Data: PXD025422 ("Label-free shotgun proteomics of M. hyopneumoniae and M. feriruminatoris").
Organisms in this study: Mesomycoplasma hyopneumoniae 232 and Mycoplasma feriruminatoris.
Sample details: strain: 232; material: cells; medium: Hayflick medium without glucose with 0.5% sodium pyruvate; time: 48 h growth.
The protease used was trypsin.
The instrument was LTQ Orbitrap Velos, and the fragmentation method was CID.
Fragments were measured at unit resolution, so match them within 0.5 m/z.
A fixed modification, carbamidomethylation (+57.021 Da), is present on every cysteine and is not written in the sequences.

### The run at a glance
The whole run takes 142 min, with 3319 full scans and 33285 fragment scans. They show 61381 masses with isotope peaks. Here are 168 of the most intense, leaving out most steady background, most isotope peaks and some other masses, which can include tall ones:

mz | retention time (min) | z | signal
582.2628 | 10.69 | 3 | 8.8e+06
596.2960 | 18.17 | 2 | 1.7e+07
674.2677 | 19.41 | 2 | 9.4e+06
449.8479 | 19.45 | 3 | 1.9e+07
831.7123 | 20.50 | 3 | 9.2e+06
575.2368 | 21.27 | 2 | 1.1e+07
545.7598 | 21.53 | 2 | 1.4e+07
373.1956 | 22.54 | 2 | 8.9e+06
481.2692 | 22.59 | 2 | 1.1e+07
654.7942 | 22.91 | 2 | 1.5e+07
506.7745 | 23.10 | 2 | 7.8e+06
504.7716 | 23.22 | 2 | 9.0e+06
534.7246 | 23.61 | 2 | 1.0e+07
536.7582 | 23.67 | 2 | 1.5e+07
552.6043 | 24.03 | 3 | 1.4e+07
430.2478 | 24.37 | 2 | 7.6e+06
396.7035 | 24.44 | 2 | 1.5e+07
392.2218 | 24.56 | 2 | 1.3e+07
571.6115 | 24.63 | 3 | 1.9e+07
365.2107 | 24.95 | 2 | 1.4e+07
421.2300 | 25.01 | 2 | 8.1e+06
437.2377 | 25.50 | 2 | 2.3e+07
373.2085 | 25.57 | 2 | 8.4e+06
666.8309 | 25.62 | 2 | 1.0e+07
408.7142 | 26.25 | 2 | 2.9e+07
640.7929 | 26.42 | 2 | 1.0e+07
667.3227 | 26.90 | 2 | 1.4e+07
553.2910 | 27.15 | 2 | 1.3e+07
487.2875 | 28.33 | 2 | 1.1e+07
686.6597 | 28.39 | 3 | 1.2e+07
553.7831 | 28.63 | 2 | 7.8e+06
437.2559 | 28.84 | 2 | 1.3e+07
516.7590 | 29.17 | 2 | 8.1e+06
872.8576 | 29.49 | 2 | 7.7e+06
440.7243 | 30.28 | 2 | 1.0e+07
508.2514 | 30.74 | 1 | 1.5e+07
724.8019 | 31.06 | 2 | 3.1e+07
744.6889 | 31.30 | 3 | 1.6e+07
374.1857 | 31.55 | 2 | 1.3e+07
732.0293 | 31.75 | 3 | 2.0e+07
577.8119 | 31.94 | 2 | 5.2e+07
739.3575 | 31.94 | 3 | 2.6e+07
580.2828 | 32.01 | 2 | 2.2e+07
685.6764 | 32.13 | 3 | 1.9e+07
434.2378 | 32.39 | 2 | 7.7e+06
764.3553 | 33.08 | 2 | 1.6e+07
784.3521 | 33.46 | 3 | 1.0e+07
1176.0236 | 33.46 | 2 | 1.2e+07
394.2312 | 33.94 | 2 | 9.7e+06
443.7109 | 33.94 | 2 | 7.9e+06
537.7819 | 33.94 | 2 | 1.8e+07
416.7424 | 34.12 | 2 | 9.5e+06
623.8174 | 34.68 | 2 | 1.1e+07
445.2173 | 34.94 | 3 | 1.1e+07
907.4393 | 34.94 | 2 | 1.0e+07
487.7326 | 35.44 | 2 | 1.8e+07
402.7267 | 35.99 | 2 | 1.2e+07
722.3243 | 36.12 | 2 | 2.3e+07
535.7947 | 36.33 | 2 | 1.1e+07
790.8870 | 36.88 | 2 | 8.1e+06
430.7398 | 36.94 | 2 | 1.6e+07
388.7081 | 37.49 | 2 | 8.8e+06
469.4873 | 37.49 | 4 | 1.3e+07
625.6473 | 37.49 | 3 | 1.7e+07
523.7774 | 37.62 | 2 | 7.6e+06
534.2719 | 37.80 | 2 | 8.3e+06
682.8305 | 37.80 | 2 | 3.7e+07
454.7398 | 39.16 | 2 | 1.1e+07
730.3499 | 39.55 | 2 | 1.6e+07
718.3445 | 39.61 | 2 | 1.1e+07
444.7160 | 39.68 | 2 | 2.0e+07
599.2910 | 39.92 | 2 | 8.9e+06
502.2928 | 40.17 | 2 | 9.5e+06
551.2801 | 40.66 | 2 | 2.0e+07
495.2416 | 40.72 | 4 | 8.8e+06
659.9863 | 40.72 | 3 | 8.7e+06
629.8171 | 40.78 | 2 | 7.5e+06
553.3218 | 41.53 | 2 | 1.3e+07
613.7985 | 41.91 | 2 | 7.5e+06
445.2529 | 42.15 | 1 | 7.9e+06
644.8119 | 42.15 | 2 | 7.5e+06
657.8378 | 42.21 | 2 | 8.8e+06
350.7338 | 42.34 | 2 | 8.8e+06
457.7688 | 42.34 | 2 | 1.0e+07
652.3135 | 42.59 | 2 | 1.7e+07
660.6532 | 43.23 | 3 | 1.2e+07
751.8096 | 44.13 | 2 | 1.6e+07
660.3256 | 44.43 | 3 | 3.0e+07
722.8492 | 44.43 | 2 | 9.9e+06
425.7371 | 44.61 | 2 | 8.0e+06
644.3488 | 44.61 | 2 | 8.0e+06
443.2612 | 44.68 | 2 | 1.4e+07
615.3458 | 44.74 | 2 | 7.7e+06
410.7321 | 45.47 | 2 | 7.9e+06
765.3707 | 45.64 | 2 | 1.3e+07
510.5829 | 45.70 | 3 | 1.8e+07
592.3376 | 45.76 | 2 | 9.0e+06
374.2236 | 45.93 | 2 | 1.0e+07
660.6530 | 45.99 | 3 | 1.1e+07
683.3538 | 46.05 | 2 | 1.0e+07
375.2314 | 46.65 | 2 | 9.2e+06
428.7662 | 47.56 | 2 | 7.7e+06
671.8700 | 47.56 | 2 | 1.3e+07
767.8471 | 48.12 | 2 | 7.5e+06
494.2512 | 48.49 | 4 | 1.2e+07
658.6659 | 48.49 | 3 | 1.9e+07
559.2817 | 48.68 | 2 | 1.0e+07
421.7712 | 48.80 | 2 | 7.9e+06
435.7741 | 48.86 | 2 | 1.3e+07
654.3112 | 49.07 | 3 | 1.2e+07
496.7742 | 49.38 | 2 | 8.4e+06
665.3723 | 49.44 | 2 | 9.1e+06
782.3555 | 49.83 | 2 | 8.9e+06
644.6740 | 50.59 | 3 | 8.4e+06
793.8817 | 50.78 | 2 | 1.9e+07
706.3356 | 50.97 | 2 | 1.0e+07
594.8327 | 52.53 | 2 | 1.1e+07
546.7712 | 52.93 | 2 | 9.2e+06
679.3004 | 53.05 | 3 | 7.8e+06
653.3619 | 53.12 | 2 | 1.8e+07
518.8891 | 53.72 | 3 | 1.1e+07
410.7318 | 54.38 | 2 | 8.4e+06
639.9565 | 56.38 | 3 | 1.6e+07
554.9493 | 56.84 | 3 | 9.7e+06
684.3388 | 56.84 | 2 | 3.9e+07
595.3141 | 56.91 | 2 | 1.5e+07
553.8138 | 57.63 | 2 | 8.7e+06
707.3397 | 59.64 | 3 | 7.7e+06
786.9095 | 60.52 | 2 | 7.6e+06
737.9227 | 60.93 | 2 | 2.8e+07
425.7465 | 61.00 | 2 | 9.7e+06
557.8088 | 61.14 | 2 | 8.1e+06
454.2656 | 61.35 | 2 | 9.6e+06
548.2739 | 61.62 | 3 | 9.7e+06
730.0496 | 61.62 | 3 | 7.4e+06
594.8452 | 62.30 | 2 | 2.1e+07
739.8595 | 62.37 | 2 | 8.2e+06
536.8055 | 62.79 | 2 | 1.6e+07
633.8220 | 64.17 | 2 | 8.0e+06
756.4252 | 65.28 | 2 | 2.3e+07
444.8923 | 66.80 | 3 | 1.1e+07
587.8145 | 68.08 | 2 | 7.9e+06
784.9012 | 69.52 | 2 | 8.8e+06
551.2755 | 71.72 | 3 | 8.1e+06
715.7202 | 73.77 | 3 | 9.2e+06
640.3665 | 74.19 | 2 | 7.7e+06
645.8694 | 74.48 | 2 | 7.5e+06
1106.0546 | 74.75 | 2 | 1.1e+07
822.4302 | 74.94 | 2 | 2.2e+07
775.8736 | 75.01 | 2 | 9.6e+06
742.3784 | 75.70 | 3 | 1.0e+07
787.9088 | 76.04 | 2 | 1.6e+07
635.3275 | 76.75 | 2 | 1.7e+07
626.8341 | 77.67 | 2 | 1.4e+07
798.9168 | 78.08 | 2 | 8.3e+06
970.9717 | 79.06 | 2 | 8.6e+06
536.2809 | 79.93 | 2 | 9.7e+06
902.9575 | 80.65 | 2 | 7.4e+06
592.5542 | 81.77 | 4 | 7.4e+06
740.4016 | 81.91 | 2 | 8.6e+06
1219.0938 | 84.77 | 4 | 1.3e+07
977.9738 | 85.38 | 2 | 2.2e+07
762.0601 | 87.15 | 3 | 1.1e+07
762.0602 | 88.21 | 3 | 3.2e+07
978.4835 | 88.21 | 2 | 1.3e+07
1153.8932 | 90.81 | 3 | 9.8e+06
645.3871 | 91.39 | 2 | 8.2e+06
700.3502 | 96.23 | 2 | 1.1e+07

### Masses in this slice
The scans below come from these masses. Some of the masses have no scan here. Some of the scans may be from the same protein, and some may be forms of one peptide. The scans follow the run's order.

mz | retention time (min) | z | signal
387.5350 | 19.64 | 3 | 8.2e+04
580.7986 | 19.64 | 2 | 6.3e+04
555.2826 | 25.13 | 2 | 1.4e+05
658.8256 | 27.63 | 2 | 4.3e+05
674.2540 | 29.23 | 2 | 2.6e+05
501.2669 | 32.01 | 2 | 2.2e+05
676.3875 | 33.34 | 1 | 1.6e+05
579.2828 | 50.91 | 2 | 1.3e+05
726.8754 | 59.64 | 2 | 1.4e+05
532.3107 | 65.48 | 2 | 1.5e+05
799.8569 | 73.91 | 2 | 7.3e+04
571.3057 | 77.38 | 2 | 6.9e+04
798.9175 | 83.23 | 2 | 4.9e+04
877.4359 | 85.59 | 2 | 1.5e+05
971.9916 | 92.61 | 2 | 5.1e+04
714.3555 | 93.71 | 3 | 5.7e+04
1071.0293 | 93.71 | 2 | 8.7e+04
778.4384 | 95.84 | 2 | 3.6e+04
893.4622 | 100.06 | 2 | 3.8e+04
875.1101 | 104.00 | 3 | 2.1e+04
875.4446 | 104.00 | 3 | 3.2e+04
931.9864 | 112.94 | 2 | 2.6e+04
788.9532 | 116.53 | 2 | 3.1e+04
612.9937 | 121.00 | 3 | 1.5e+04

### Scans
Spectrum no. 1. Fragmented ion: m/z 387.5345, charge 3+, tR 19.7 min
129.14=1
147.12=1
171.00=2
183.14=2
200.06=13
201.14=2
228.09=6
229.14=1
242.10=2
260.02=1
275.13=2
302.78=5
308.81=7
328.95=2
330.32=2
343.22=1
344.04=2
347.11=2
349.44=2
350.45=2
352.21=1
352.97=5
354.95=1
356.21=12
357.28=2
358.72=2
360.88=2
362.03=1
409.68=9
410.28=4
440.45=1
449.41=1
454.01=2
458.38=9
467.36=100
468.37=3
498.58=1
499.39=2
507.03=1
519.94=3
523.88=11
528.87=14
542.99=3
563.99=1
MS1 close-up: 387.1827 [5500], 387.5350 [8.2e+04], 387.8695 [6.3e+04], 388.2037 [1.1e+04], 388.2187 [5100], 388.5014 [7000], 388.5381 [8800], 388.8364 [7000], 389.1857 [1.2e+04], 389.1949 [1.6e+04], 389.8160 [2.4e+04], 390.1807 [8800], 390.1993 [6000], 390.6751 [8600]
Annotated peaks: 308.81: y5²⁺, 409.68: y7²⁺ +SD, 467.36: y8²⁺ +D, 523.88: y9²⁺ +L, 228.09: b2 +NL, 330.32: b6²⁺, 458.38: y8-H2O²⁺, 200.06: a2
Peptide: NLDSDNNIKK (prob. 85%)

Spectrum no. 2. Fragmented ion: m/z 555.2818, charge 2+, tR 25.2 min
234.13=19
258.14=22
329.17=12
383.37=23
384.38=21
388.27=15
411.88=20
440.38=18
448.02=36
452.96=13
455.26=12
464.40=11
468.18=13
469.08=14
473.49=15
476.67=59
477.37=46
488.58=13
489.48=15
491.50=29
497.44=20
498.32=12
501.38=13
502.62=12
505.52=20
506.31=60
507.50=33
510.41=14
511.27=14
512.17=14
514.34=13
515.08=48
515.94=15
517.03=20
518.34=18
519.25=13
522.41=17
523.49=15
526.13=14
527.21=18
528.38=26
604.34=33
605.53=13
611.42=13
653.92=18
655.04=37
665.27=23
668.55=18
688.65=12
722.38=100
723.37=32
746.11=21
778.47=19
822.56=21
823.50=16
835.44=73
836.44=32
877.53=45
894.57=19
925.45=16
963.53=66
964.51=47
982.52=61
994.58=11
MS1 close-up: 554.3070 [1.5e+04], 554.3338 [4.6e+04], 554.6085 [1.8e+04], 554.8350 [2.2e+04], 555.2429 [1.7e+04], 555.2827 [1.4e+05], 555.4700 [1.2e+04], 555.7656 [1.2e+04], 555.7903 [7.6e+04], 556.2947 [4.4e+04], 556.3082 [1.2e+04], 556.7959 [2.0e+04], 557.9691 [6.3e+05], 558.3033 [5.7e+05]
Annotated peaks: 388.27: y3 +IQK, 604.34: y5 +SE, 506.31: b4, 722.38: b6 +SE, 835.44: b7 +I, 963.53: b8 +Q, 605.53: y5 13C, 723.37: b6 13C, 836.44: b7 13C, 964.51: b8 13C
Peptide: ARYDSEIQK (prob. 60%)

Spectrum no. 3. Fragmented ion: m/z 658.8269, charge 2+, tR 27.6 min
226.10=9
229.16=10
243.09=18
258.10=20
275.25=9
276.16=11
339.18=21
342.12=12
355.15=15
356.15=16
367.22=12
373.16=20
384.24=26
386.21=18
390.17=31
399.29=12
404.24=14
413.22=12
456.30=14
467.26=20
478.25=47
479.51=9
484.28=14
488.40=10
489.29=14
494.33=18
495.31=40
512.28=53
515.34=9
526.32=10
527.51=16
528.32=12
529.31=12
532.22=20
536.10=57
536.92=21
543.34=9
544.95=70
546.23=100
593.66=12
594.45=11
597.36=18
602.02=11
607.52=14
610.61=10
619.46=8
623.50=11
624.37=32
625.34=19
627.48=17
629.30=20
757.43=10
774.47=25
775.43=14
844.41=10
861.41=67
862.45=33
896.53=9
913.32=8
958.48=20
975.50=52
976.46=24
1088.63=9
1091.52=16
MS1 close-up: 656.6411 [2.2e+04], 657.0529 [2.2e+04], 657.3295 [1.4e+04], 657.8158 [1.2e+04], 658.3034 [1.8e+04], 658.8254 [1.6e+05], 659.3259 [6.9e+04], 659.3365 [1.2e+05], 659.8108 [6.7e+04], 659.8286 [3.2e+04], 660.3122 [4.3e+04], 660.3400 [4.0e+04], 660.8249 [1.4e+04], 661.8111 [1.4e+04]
Annotated peaks: 275.25: y2 +QK, 404.24: y3 +E, 532.22: y4 +Q, 774.47: y6 +QN, 861.41: y7 +S, 975.50: y8 +N, 488.40: y8²⁺, 1088.63: y9 +I, 544.95: y9²⁺, 229.16: b2 +ID, 342.12: b3 +I, 456.30: b4 +N, 543.34: b5 +S, 913.32: b8 +QNQ, 386.21: y3-H2O, 629.30: y5-NH3, 844.41: y7-NH3, 958.48: y8-NH3, 526.32: b5-NH3, 896.53: b8-NH3, 515.34: y4-NH3 or a5, 757.43: y6-NH3 or a7, 775.43: y6 13C, 862.45: y7 13C, 976.46: y8 13C
Peptide: IDINSQNQEQK (prob. 99%)

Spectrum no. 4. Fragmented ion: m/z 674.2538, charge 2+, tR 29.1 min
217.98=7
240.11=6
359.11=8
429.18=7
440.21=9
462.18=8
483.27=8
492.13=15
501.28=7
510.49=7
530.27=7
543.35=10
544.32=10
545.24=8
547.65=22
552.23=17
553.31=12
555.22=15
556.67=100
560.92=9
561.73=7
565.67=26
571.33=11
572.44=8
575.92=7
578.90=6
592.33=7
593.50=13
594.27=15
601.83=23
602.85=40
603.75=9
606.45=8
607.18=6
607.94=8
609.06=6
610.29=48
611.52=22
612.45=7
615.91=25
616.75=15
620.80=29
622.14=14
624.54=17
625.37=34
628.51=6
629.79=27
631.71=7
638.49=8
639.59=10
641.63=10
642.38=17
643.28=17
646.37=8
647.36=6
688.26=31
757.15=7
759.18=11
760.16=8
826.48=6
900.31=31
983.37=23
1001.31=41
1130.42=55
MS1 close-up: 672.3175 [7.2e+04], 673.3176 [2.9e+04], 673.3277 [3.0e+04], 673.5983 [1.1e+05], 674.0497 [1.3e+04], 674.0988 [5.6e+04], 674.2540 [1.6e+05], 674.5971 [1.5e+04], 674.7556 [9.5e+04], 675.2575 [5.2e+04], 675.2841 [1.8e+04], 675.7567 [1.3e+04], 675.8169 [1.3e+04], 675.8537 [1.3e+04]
Annotated peaks: -
Peptide: unknown

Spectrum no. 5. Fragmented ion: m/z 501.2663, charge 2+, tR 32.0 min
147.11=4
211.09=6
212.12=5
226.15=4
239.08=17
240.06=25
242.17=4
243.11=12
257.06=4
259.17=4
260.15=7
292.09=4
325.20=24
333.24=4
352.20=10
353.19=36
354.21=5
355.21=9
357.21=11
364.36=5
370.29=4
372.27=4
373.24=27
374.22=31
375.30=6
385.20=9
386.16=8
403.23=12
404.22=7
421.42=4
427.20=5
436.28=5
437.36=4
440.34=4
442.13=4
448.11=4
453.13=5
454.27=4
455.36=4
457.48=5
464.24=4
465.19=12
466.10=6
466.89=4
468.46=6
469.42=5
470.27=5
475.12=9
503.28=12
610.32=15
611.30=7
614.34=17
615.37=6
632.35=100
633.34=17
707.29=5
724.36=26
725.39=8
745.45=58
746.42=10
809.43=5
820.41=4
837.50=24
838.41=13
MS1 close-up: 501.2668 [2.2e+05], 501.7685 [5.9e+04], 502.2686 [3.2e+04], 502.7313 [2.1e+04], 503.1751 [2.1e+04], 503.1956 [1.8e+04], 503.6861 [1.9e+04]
Annotated peaks: 147.11: y1 +K, 260.15: y2 +L, 374.22: y3 +N, 503.28: y4 +E, 632.35: y5 +E, 745.45: y6 +I, 373.24: y6²⁺, 257.06: b2 +QQ, 370.29: b3 +I, 242.17: y2-H2O, 357.21: y3-NH3, 614.34: y5-H2O, 239.08: b2-H2O, 240.06: b2-NH3, 352.20: b3-H2O, 353.19: b3-NH3, 610.32: b5-H2O, 724.36: b6-H2O, 837.50: b7-H2O, 243.11: y2-NH3 or y4-H2O²⁺, 354.21: b3-NH3 13C, 375.30: y3 13C, 633.34: y5 13C, 746.42: y6 13C
Peptide: QQIEENLK (prob. 99%)

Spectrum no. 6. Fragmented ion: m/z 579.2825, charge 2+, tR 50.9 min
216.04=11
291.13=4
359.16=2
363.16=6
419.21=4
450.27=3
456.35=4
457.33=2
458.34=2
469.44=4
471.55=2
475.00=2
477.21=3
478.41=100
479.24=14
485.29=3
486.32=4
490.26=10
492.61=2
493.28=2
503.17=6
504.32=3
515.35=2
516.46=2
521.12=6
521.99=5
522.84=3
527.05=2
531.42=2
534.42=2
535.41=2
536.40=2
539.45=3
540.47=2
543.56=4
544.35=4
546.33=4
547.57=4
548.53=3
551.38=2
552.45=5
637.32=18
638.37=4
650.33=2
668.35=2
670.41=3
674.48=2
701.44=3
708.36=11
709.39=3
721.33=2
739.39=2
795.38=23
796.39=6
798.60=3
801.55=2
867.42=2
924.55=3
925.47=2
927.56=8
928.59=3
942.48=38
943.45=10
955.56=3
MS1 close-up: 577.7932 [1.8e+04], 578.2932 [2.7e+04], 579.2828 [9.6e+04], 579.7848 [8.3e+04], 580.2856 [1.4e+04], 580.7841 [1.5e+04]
Annotated peaks: 291.13: y3 +SGK, 419.21: y4 +Q, 490.26: y5 +A, 637.32: y6 +F, 708.36: y7 +A, 795.38: y8 +S, 942.48: y9 +F, 216.04: b2 +SQ, 363.16: b3 +F, 450.27: b4 +S, 668.35: b6 +AF, 739.39: b7 +A, 867.42: b8 +Q, 503.17: b5-H2O, 650.33: b6-H2O, 721.33: b7-H2O, 638.37: y6 13C, 709.39: y7 13C, 796.39: y8 13C, 943.45: y9 13C
Peptide: SQFSAFAQSGK (prob. 99%)

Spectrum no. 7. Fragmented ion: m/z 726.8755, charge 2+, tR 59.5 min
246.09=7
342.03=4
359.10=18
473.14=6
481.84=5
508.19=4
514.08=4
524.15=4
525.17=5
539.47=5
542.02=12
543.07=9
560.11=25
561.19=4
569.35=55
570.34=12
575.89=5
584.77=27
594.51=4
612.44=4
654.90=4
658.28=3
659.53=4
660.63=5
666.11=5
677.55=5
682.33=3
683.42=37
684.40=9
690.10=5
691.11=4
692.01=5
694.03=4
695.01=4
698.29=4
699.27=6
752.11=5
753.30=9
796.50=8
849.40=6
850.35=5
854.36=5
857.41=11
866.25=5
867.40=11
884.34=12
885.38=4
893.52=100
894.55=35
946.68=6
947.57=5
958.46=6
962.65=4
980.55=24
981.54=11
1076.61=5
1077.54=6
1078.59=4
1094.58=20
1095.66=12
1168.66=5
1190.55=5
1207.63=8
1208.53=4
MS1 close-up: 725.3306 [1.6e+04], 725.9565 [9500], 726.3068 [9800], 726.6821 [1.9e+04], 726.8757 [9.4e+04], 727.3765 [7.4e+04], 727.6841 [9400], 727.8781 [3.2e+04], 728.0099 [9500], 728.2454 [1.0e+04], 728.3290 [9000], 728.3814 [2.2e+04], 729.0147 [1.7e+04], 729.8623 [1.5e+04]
Annotated peaks: 246.09: y2 +AR, 569.35: y5 +PII, 683.42: y6 +N, 796.50: y7 +I, 893.52: y8 +P, 980.55: y9 +S, 1094.58: y10 +N, 612.44: y11²⁺ +E, 359.10: b3 +NDE, 473.14: b4 +N, 560.11: b5 +S, 884.34: b8 +PIN, 1207.63: b11 +PII, 962.65: y9-H2O, 342.03: b3-NH3, 542.02: b5-H2O, 753.30: b7-NH3, 866.25: b8-H2O, 867.40: b8-NH3, 1190.55: b11-NH3, 561.19: b5 13C, 570.34: y5 13C, 684.40: y6 13C, 885.38: b8 13C, 894.55: y8 13C, 981.54: y9 13C, 1095.66: y10 13C, 1208.53: b11 13C
Peptide: NDENSPINPIIAR (prob. 99%)

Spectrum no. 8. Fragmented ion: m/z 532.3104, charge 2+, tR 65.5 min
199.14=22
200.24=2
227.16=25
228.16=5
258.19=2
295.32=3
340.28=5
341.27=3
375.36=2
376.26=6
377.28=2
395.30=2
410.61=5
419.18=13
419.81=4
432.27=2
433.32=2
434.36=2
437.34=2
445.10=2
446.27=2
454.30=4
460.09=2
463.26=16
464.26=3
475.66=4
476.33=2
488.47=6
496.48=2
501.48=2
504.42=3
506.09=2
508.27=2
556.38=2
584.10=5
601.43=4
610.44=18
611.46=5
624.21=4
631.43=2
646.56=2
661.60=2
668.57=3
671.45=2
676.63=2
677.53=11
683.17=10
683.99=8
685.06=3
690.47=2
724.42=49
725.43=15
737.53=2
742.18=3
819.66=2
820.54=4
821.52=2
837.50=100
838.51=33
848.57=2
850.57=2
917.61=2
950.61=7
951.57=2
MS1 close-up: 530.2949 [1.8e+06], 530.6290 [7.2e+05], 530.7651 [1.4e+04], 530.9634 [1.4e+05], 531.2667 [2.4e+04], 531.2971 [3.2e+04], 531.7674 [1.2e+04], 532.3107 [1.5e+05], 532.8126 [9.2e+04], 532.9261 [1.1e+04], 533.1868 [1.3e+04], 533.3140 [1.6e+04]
Annotated peaks: 376.26: y3 +TQK, 463.26: y4 +S, 610.44: y5 +F, 724.42: y6 +N, 837.50: y7 +I, 419.18: y7²⁺, 950.61: y8 +L, 227.16: b2 +IL, 340.28: b3 +I, 454.30: b4 +N, 601.43: b5 +F, 446.27: y4-NH3, 820.54: y7-NH3, 199.14: a2, 377.28: y3 13C, 464.26: y4 13C, 611.46: y5 13C, 725.43: y6 13C, 821.52: y7-NH3 13C, 838.51: y7 13C, 951.57: y8 13C
Peptide: ILINFSTQK (prob. 99%)

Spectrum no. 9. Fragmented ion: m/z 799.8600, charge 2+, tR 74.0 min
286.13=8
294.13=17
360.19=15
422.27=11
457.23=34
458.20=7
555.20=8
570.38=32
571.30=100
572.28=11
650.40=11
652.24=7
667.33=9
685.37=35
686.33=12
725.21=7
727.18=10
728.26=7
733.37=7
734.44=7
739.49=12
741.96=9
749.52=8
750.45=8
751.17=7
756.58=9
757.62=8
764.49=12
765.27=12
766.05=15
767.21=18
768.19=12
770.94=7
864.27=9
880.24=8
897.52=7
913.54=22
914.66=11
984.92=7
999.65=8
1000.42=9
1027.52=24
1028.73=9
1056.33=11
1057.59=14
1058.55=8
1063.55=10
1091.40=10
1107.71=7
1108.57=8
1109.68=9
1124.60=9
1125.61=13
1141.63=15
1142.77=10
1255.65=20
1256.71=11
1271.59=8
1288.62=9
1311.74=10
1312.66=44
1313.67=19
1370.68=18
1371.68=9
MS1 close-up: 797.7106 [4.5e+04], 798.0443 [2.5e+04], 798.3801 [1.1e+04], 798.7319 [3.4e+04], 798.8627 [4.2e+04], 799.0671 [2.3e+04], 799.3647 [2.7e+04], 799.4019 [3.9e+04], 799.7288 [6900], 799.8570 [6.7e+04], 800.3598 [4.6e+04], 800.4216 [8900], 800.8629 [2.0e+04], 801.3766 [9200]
Annotated peaks: 294.13: y2 +FK, 457.23: y3 +Y, 570.38: y4 +L, 685.37: y5 +D, 913.54: y7 +DL, 1027.52: y8 +N, 1141.63: y9 +N, 571.30: y9²⁺, 1255.65: y10 +N, 1370.68: y11 +D, 458.20: b4, 572.28: b5 +N, 667.33: y5-H2O, 555.20: b5-NH3, 897.52: b8-NH3, 1288.62: b11-NH3, 1124.60: y9-NH3 or b10-H2O, 914.66: y7 13C, 1142.77: y9 13C, 1256.71: y10 13C, 1371.68: y11 13C
Peptide: NNDNNNDLDLYFK (prob. 99%)

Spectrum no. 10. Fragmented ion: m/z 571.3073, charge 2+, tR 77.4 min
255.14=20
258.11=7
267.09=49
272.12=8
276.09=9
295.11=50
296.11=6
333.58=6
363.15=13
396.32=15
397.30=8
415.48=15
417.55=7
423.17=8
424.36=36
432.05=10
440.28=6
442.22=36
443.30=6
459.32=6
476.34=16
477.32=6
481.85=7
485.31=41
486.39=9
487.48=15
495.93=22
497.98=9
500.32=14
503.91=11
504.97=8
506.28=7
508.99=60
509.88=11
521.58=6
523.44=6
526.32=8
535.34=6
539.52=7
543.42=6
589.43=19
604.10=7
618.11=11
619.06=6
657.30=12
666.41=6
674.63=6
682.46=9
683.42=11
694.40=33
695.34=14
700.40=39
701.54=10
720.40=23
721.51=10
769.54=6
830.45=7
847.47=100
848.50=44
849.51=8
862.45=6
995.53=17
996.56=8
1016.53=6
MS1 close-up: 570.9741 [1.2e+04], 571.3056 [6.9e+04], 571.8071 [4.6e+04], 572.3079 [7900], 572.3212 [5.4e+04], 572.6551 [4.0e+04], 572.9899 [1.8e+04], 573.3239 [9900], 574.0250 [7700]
Annotated peaks: 485.31: y4, 700.40: y6 +QS, 847.47: y7 +F, 424.36: y7²⁺, 497.98: y8²⁺ +F, 295.11: b2 +FF, 442.22: b3 +F, 657.30: b5 +QS, 995.53: b8 +PIQ, 258.11: y2-NH3, 683.42: y6-NH3, 830.45: y7-NH3, 267.09: a2, 443.30: b3 13C, 486.39: y4 13C, 701.54: y6 13C, 848.50: y7 13C, 996.56: b8 13C
Peptide: FFFQSPIQK (prob. 80%)

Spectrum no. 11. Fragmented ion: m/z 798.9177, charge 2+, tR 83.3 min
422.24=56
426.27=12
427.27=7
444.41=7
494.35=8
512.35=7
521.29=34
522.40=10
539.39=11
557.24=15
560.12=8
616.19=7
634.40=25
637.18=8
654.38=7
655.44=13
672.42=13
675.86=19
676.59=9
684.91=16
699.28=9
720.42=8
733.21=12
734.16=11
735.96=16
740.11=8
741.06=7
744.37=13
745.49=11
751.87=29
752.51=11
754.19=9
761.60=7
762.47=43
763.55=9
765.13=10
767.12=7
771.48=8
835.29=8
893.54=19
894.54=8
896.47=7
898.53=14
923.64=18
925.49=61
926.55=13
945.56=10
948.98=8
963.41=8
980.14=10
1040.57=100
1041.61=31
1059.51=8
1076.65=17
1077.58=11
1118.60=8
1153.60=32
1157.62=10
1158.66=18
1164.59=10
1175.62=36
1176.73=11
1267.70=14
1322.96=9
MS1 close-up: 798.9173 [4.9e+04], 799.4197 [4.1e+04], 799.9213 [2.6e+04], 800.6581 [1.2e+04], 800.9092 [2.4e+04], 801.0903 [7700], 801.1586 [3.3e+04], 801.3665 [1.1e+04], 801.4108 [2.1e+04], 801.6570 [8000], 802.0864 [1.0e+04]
Annotated peaks: 422.24: y3 +FQK, 521.29: y4 +V, 634.40: y5 +I, 762.47: y6 +Q, 925.49: y7 +Y, 1040.57: y8 +D, 1153.60: y9 +L, 1267.70: y10 +N, 684.91: y11²⁺ +T, 444.41: b4, 557.24: b5 +L, 672.42: b6 +D, 835.29: b7 +Y, 963.41: b8 +Q, 1076.65: b9 +I, 1175.62: b10 +V, 426.27: b4-H2O, 539.39: b5-H2O, 654.38: b6-H2O, 1059.51: b9-NH3, 1157.62: b10-H2O, 1158.66: b10-NH3, 522.40: y4 13C, 763.55: y6 13C, 926.55: y7 13C, 1041.61: y8 13C, 1077.58: b9 13C, 1176.73: b10 13C
Peptide: LDTNLDYQIVFQK (prob. 99%)

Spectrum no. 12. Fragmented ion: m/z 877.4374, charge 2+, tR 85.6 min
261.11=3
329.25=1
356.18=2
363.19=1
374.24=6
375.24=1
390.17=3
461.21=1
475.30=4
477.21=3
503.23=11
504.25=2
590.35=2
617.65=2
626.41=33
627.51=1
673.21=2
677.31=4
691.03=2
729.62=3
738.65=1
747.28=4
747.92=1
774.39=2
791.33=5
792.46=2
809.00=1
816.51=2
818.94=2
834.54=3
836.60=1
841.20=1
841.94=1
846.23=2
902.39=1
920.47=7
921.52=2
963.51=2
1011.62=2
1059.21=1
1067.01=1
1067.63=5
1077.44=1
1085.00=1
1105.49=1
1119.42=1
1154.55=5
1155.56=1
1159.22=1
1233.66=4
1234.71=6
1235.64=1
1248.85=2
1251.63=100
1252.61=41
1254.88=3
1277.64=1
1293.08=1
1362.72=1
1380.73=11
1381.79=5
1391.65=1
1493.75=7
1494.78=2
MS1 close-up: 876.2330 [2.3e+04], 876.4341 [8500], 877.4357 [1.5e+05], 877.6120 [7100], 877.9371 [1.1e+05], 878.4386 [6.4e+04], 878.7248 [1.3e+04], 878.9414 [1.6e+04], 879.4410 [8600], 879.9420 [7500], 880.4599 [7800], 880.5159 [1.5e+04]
Annotated peaks: 363.19: y3 +TDK, 477.21: y4 +N, 590.35: y5 +L, 677.31: y6 +S, 791.33: y7 +N, 920.47: y8 +E, 1067.63: y9 +F, 1154.55: y10 +S, 1251.63: y11 +P, 626.41: y11²⁺, 1380.73: y12 +E, 691.03: y12²⁺, 1493.75: y13 +L, 747.28: y13²⁺, 261.11: b2 +FL, 374.24: b3 +L, 503.23: b4 +E, 834.54: b7 +PSF, 963.51: b8 +E, 1277.64: b11 +NSL, 1391.65: b12 +N, 1233.66: y11-H2O, 1234.71: y11-NH3, 475.30: a4, 375.24: b3 13C, 504.25: b4 13C, 792.46: y7 13C, 921.52: y8 13C, 1155.56: y10 13C, 1235.64: y11-NH3 13C, 1252.61: y11 13C, 1381.79: y12 13C, 1494.78: y13 13C
Peptide: FLLEPSFENSLNTDK (prob. 99%)

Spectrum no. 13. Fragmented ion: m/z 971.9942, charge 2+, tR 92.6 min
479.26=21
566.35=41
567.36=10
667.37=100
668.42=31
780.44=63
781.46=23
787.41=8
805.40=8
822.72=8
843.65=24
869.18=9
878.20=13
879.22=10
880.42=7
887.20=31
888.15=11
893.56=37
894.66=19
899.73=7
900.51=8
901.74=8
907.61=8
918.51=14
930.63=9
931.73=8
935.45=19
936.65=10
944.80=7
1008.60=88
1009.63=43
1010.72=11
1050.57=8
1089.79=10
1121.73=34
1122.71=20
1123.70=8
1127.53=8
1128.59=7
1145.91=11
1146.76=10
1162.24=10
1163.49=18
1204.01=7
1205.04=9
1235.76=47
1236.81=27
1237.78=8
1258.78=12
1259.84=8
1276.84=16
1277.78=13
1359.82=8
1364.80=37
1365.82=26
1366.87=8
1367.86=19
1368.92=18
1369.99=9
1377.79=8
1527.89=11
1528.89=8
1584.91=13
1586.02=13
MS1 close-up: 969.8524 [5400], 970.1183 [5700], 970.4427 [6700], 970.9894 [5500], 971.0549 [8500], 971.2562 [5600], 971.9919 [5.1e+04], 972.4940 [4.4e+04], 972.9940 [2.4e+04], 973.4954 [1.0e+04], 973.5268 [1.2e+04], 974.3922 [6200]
Annotated peaks: 479.26: y4, 566.35: y5 +S, 667.37: y6 +T, 780.44: y7 +L, 893.56: y8 +L, 1008.60: y9 +D, 1121.73: y10 +L, 1235.76: y11 +N, 1364.80: y12 +E, 1527.89: y13 +Y, 1584.91: y14 +G, 843.65: y15²⁺ +T, 887.20: y16²⁺ +S, 935.45: b9, 1050.57: b10 +D, 1163.49: b11 +L, 1276.84: b12 +L, 1377.79: b13 +T, 805.40: b8-NH3, 918.51: b9-NH3, 1258.78: b12-H2O, 1359.82: b13-H2O, 907.61: a9, 567.36: y5 13C, 668.42: y6 13C, 781.46: y7 13C, 894.66: y8 13C, 1009.63: y9 13C, 1122.71: y10 13C, 1236.81: y11 13C, 1259.84: b12-H2O 13C, 1277.78: b12 13C, 1365.82: y12 13C, 1528.89: y13 13C, 1586.02: y14 13C
Peptide: GISTGYENLDLLTSGFQK (prob. 99%)

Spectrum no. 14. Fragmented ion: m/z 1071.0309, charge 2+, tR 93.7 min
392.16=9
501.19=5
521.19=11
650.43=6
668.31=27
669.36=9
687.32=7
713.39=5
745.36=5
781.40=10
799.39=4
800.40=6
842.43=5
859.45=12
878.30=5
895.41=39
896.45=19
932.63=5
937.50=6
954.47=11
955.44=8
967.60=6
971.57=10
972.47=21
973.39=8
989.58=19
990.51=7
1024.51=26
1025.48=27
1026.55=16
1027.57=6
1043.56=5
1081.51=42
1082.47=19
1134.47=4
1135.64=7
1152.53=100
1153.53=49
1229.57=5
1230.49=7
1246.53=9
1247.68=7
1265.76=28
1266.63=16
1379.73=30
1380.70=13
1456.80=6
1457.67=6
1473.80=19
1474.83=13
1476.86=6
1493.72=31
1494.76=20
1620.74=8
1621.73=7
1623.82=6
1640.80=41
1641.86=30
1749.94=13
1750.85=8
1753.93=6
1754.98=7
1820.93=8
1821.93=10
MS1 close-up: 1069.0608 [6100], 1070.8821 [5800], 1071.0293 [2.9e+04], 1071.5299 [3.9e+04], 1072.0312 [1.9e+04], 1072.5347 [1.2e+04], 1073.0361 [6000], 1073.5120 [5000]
Annotated peaks: 392.16: y4, 521.19: y5 +E, 668.31: y6 +F, 781.40: y7 +I, 895.41: y8 +N, 1024.51: y9 +E, 1081.51: y10 +G, 1152.53: y11 +A, 1265.76: y12 +L, 1379.73: y13 +N, 1493.72: y14 +N, 1640.80: y15 +F, 1753.93: y16 +I, 501.19: b5, 989.58: b9, 1246.53: b12 +AGE, 1473.80: b14 +NI, 1620.74: b15 +F, 1749.94: b16 +E, 1820.93: b17 +A, 650.43: y6-H2O, 1134.47: y11-H2O, 1135.64: y11-NH3, 1623.82: y15-NH3, 932.63: y17-H2O²⁺, 745.36: b7-NH3, 859.45: b8-NH3, 971.57: b9-H2O, 972.47: b9-NH3, 1043.56: b10-NH3, 1229.57: b12-NH3, 1456.80: b14-NH3, 669.36: y6 13C, 896.45: y8 13C, 973.39: b9-NH3 13C, 990.51: b9 13C, 1082.47: y10 13C, 1153.53: y11 13C, 1266.63: y12 13C, 1380.70: y13 13C, 1457.67: b14-NH3 13C, 1474.83: b14 13C, 1494.76: y14 13C, 1621.73: b15 13C, 1641.86: y15 13C, 1750.85: b16 13C, 1754.98: y16 13C, 1821.93: b17 13C
Peptide: TASQIFNNLAGENIFEASSK (prob. 99%)

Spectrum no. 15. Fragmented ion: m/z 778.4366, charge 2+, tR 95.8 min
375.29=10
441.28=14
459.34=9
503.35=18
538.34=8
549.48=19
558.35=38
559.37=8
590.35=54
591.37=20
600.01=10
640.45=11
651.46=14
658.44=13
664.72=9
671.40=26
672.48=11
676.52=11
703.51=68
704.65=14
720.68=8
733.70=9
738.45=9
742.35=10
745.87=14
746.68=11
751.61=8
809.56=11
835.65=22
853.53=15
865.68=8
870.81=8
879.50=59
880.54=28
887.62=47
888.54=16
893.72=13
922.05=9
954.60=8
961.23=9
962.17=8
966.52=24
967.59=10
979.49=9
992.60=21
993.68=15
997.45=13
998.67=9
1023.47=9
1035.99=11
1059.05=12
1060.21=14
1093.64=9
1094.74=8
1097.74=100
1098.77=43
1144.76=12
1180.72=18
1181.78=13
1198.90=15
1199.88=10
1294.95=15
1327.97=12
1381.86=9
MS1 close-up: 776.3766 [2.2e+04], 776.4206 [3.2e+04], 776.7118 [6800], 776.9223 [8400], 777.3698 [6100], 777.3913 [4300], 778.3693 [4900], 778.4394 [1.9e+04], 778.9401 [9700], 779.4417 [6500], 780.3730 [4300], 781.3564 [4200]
Annotated peaks: 375.29: y3 +LSR, 503.35: y4 +Q, 590.35: y5 +S, 703.51: y6 +L, 887.62: y8 +LA, 1097.74: y10 +PI, 549.48: y10²⁺, 1198.90: y11 +T, 600.01: y11²⁺, 664.72: y12²⁺ +E, 459.34: b4, 853.53: b8, 966.52: b9 +L, 1381.86: b13, 1180.72: y11-H2O, 441.28: b4-H2O, 538.34: b5-H2O, 651.46: b6-H2O, 591.37: y5 13C, 704.65: y6 13C, 888.54: y8 13C, 967.59: b9 13C, 1098.77: y10 13C, 1199.88: y11 13C
Peptide: EVETPILALSQLSR (prob. 99%)

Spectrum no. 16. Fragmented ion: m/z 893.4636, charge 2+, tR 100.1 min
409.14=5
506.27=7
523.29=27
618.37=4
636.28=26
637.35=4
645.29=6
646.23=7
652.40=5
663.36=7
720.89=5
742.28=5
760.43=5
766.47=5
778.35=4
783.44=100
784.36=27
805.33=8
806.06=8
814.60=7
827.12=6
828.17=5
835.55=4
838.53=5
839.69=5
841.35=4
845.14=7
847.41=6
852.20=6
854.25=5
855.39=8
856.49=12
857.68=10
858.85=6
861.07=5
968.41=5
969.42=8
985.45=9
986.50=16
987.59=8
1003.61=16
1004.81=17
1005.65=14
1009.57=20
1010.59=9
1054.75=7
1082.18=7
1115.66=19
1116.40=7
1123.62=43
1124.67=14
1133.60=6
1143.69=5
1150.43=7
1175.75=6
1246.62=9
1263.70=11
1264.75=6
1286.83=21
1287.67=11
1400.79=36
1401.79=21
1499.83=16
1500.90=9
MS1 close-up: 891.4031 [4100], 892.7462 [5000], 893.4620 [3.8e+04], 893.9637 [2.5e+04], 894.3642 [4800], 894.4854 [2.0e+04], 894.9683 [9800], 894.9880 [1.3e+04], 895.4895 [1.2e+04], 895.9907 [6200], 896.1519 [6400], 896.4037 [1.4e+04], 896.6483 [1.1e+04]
Annotated peaks: 409.14: y3 +FDK, 523.29: y4 +N, 636.28: y5 +L, 783.44: y6 +F, 1009.57: y8 +LI, 1123.62: y9 +N, 1286.83: y10 +Y, 1400.79: y11 +N, 1499.83: y12 +V, 814.60: y13²⁺ +Q, 663.36: b6, 1003.61: b9 +NLI, 1263.70: b11 +FL, 506.27: y4-NH3, 618.37: y5-H2O, 766.47: y6-NH3, 645.29: b6-H2O, 646.23: b6-NH3, 760.43: b7-NH3, 985.45: b9-H2O, 986.50: b9-NH3, 1133.60: b10-NH3, 1246.62: b11-NH3, 637.35: y5 13C, 784.36: y6 13C, 987.59: b9-NH3 13C, 1010.59: y8 13C, 1124.67: y9 13C, 1264.75: b11 13C, 1287.67: y10 13C, 1401.79: y11 13C, 1500.90: y12 13C
Peptide: ASQVNYNLIFLNFDK (prob. 99%)

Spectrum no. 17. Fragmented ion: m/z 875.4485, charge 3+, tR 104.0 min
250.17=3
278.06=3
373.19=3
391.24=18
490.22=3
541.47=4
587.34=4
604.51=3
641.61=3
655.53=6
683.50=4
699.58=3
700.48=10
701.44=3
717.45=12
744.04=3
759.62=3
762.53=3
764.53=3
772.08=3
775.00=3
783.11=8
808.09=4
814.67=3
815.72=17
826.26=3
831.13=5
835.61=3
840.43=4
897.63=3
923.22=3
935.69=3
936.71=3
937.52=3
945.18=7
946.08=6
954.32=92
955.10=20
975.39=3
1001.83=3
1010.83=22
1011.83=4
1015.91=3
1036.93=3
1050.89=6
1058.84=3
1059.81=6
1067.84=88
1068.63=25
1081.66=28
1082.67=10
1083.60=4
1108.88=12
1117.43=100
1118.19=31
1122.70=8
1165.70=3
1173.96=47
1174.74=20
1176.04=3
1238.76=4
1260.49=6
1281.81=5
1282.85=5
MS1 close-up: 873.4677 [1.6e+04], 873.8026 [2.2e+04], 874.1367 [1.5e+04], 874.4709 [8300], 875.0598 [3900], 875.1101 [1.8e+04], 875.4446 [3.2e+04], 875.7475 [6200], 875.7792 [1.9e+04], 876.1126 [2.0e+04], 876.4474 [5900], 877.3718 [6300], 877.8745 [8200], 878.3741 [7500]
Annotated peaks: 655.53: y5, 897.63: y7 +EI, 1281.81: y11, 641.61: y11²⁺, 815.72: y14²⁺ +SNF, 954.32: y16²⁺ +YN, 1010.83: y17²⁺ +L, 1067.84: y18²⁺ +N, 1117.43: y19²⁺ +V, 1173.96: y20²⁺ +I, 391.24: b3 +NYI, 604.51: b5 +VN, 717.45: b6 +L, 1108.88: y19-NH3²⁺, 587.34: b5-NH3, 700.48: b6-NH3, 250.17: a2, 1081.66: y9 or b9, 701.44: b6-NH3 13C, 1282.85: y11 13C
Peptide: NYIVNLYNSNFSLPSEITEHLR selected as M+1 (prob. 45%) / NYIVNLYN[Deamidated]SNFSLPSEITEHLR (prob. 40%) / NYIVNLYNSN[Deamidated]FSLPSEITEHLR (prob. 10%)
The extra dalton could be deamidation or an isotope peak.

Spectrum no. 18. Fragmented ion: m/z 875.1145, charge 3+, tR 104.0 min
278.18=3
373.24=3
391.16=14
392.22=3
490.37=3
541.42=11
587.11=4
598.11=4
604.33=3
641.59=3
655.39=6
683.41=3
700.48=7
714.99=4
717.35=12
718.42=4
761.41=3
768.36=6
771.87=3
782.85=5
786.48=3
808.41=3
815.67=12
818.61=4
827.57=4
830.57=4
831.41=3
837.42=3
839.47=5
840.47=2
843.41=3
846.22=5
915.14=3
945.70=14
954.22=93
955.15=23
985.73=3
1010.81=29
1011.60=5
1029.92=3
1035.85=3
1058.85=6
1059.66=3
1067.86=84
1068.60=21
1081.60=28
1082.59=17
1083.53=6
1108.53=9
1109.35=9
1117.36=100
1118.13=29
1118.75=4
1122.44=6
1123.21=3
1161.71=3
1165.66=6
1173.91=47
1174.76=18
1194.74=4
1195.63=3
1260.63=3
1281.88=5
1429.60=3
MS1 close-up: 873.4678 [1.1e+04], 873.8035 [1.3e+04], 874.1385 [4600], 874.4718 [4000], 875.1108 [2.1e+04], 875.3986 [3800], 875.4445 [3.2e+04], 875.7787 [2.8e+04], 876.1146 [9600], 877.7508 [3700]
Annotated peaks: 655.39: y5, 768.36: y6 +I, 1081.60: y9 +PSE, 1194.74: y10 +L, 714.99: y12²⁺ +FS, 815.67: y14²⁺ +SN, 954.22: y16²⁺ +YN, 1010.81: y17²⁺ +L, 1067.86: y18²⁺ +N, 1117.36: y19²⁺ +V, 1173.91: y20²⁺ +I, 278.18: b2 +NY, 391.16: b3 +I, 490.37: b4 +V, 604.33: b5 +N, 717.35: b6 +L, 1429.60: b12, 945.70: y16-NH3²⁺, 373.24: b3-H2O, 541.42: y9²⁺ or b9²⁺, 1108.53: y19-NH3²⁺ or y19-H2O²⁺, 392.22: b3 13C, 718.42: b6 13C, 1082.59: y9 13C
Peptide: NYIVNLYNSNFSLPSEITEHLR (prob. 99%)

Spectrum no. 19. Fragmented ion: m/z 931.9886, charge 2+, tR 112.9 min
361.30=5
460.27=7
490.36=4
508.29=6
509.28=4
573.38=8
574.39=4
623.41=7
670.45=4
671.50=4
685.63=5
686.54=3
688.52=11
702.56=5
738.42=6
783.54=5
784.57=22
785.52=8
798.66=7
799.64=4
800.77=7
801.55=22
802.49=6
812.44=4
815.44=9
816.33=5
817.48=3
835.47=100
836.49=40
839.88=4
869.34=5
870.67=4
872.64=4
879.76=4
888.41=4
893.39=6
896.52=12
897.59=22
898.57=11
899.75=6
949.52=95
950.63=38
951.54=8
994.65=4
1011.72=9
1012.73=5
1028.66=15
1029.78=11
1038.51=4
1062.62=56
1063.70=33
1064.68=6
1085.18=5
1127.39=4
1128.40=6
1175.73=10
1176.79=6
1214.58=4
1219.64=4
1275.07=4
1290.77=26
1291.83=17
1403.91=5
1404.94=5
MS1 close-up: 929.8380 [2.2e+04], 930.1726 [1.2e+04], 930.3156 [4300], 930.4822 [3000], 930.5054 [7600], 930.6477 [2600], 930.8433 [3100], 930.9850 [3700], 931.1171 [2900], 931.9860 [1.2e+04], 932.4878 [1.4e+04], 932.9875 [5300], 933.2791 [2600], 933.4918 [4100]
Annotated peaks: 361.30: y3 +SVR, 508.29: y4 +F, 623.41: y5 +D, 738.42: y6 +D, 835.47: y7 +P, 949.52: y8 +N, 1062.62: y9 +L, 1175.73: y10 +I, 1290.77: y11 +D, 1403.91: y12 +I, 702.56: y12²⁺, 460.27: b4, 573.38: b5 +I, 688.52: b6 +D, 801.55: b7 +I, 1028.66: b9 +LN, 490.36: y4-H2O, 670.45: b6-H2O, 671.50: b6-NH3, 783.54: b7-H2O, 784.57: b7-NH3, 896.52: b8-H2O, 897.59: b8-NH3, 1011.72: b9-NH3, 785.52: b7-NH3 13C, 802.49: b7 13C, 836.49: y7 13C, 898.57: b8-NH3 13C, 950.63: y8 13C, 1012.73: b9-NH3 13C, 1029.78: b9 13C, 1063.70: y9 13C, 1176.79: y10 13C, 1291.83: y11 13C, 1404.94: y12 13C
Peptide: VVNFIDILNPDDFSVR (prob. 99%)

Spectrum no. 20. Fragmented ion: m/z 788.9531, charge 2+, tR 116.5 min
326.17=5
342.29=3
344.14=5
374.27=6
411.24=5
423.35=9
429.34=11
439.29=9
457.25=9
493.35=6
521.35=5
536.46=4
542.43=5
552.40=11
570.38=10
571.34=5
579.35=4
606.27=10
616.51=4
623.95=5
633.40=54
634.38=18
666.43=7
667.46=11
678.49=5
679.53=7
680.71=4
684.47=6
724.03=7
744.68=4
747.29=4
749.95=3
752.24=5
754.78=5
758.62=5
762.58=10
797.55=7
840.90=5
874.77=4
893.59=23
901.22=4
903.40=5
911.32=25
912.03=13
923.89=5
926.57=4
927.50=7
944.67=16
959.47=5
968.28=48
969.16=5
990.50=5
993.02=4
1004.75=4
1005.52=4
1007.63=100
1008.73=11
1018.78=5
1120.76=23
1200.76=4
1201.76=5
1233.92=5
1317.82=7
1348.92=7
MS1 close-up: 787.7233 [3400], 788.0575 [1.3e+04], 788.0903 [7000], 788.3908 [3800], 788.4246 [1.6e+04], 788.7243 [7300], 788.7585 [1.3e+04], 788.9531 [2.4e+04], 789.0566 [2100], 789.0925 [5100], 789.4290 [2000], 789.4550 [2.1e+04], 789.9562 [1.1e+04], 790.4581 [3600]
Annotated peaks: 423.35: y3 +YIK, 536.46: y4 +L, 633.40: y5 +P, 893.59: y7 +IF, 1007.63: y8 +N, 1120.76: y9 +I, 1233.92: y10 +L, 1348.92: y11 +D, 344.14: b3 +EVD, 457.25: b4 +L, 570.38: b5 +I, 684.47: b6 +N, 797.55: b7 +I, 944.67: b8 +F, 1317.82: b11 +PLY, 616.51: y5-NH3, 326.17: b3-H2O, 439.29: b4-H2O, 552.40: b5-H2O, 666.43: b6-H2O, 667.46: b6-NH3, 926.57: b8-H2O, 927.50: b8-NH3, 429.34: a4, 542.43: a5, 634.38: y5 13C, 1008.73: y8 13C
Peptide: EVDLINIFPLYIK (prob. 99%)

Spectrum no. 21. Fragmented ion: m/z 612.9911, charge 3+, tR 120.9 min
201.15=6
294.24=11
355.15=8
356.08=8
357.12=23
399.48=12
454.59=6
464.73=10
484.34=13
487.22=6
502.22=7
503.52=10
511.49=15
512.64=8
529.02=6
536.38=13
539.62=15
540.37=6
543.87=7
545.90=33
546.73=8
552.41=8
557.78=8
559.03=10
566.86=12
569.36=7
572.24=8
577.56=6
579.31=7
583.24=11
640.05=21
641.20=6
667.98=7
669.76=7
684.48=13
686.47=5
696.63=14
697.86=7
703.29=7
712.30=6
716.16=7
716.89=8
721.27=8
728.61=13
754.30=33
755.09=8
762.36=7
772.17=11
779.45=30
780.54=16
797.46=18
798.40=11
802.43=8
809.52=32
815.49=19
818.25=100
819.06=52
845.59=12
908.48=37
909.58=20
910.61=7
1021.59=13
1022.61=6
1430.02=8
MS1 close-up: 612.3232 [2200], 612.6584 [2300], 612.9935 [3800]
Annotated peaks: 294.24: y2 +FK, 536.38: y4 +EL, 779.45: y6 +DQ, 908.48: y7 +E, 1021.59: y8 +L, 511.49: y8²⁺, 667.98: y11²⁺ +ISI, 818.25: y14²⁺ +SDV, 201.15: b2 +SI, 502.22: b5 +SDV, 815.49: b8 +ISI, 464.73: b9²⁺ +L, 772.17: b14²⁺, 845.59: b15²⁺ +F, 762.36: y6-NH3, 559.03: y9-H2O²⁺, 809.52: y14-H2O²⁺, 484.34: b5-H2O, 684.48: b7-H2O, 797.46: b8-H2O, 399.48: b8-H2O²⁺, 780.54: y6 13C, 798.40: b8-H2O 13C, 909.58: y7 13C, 1022.61: y8 13C
Peptide: SISDVISILEDQELFK selected as M+1 (prob. 99%)

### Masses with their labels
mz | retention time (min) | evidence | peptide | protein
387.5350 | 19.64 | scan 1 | NLDSDNNIKK | mhp107
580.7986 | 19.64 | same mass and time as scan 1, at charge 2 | NLDSDNNIKK | mhp107
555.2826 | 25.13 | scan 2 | ARYDSEIQK (uncertain) | mhp107, if the peptide is right
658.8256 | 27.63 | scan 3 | IDINSQNQEQK | mhp107
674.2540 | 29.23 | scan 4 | not assigned | -
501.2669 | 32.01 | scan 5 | QQIEENLK | mhp107
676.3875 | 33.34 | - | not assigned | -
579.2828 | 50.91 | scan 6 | SQFSAFAQSGK | mhp554
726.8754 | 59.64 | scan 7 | NDENSPINPIIAR | mhp107
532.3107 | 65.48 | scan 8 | ILINFSTQK | mhp107
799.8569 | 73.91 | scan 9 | NNDNNNDLDLYFK | mhp107
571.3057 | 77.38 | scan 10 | FFFQSPIQK (uncertain) | mhp107, if the peptide is right
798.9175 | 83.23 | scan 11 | LDTNLDYQIVFQK | mhp107
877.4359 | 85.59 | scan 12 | FLLEPSFENSLNTDK | mhp107
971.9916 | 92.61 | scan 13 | GISTGYENLDLLTSGFQK | dnaC
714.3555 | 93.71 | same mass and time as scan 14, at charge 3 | TASQIFNNLAGENIFEASSK | mhp107
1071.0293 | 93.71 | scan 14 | TASQIFNNLAGENIFEASSK | mhp107
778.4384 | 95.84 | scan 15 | EVETPILALSQLSR | dnaC
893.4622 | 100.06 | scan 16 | ASQVNYNLIFLNFDK | mhp554
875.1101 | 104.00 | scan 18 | NYIVNLYNSNFSLPSEITEHLR | dnaC
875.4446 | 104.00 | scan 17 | NYIVNLYNSNFSLPSEITEHLR selected as M+1 (uncertain) | dnaC
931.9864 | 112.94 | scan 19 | VVNFIDILNPDDFSVR | dnaC
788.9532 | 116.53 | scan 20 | EVDLINIFPLYIK | mhp554
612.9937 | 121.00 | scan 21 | SISDVISILEDQELFK selected as M+1 | mhp107

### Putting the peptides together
- Scans 1, 3, 5, 7, 8, 9, 11, 12, 14 and 21: 10 peptides of Uncharacterized protein (mhp107, Q601U4, Mesomycoplasma hyopneumoniae). These scans cover residues 577-587, 639-658, 704-719, 728-735, 766-778, 820-829, 875-883, 932-944, 968-982 and 1007-1019 of its 1032 residues. Scans 2 and 10 may belong here too.
- Scans 6, 16 and 20: 3 peptides of Gcp-like domain-containing protein (mhp554, Q600A2, Mesomycoplasma hyopneumoniae). These scans cover residues 120-130, 145-159 and 167-179 of its 179 residues.
- Scans 13, 15, 17, 18 and 19: 4 peptides of Replicative DNA helicase (dnaC, Q5ZZP3, Mesomycoplasma hyopneumoniae). These scans cover residues 26-41, 82-103, 181-198 and 351-364 of its 463 residues.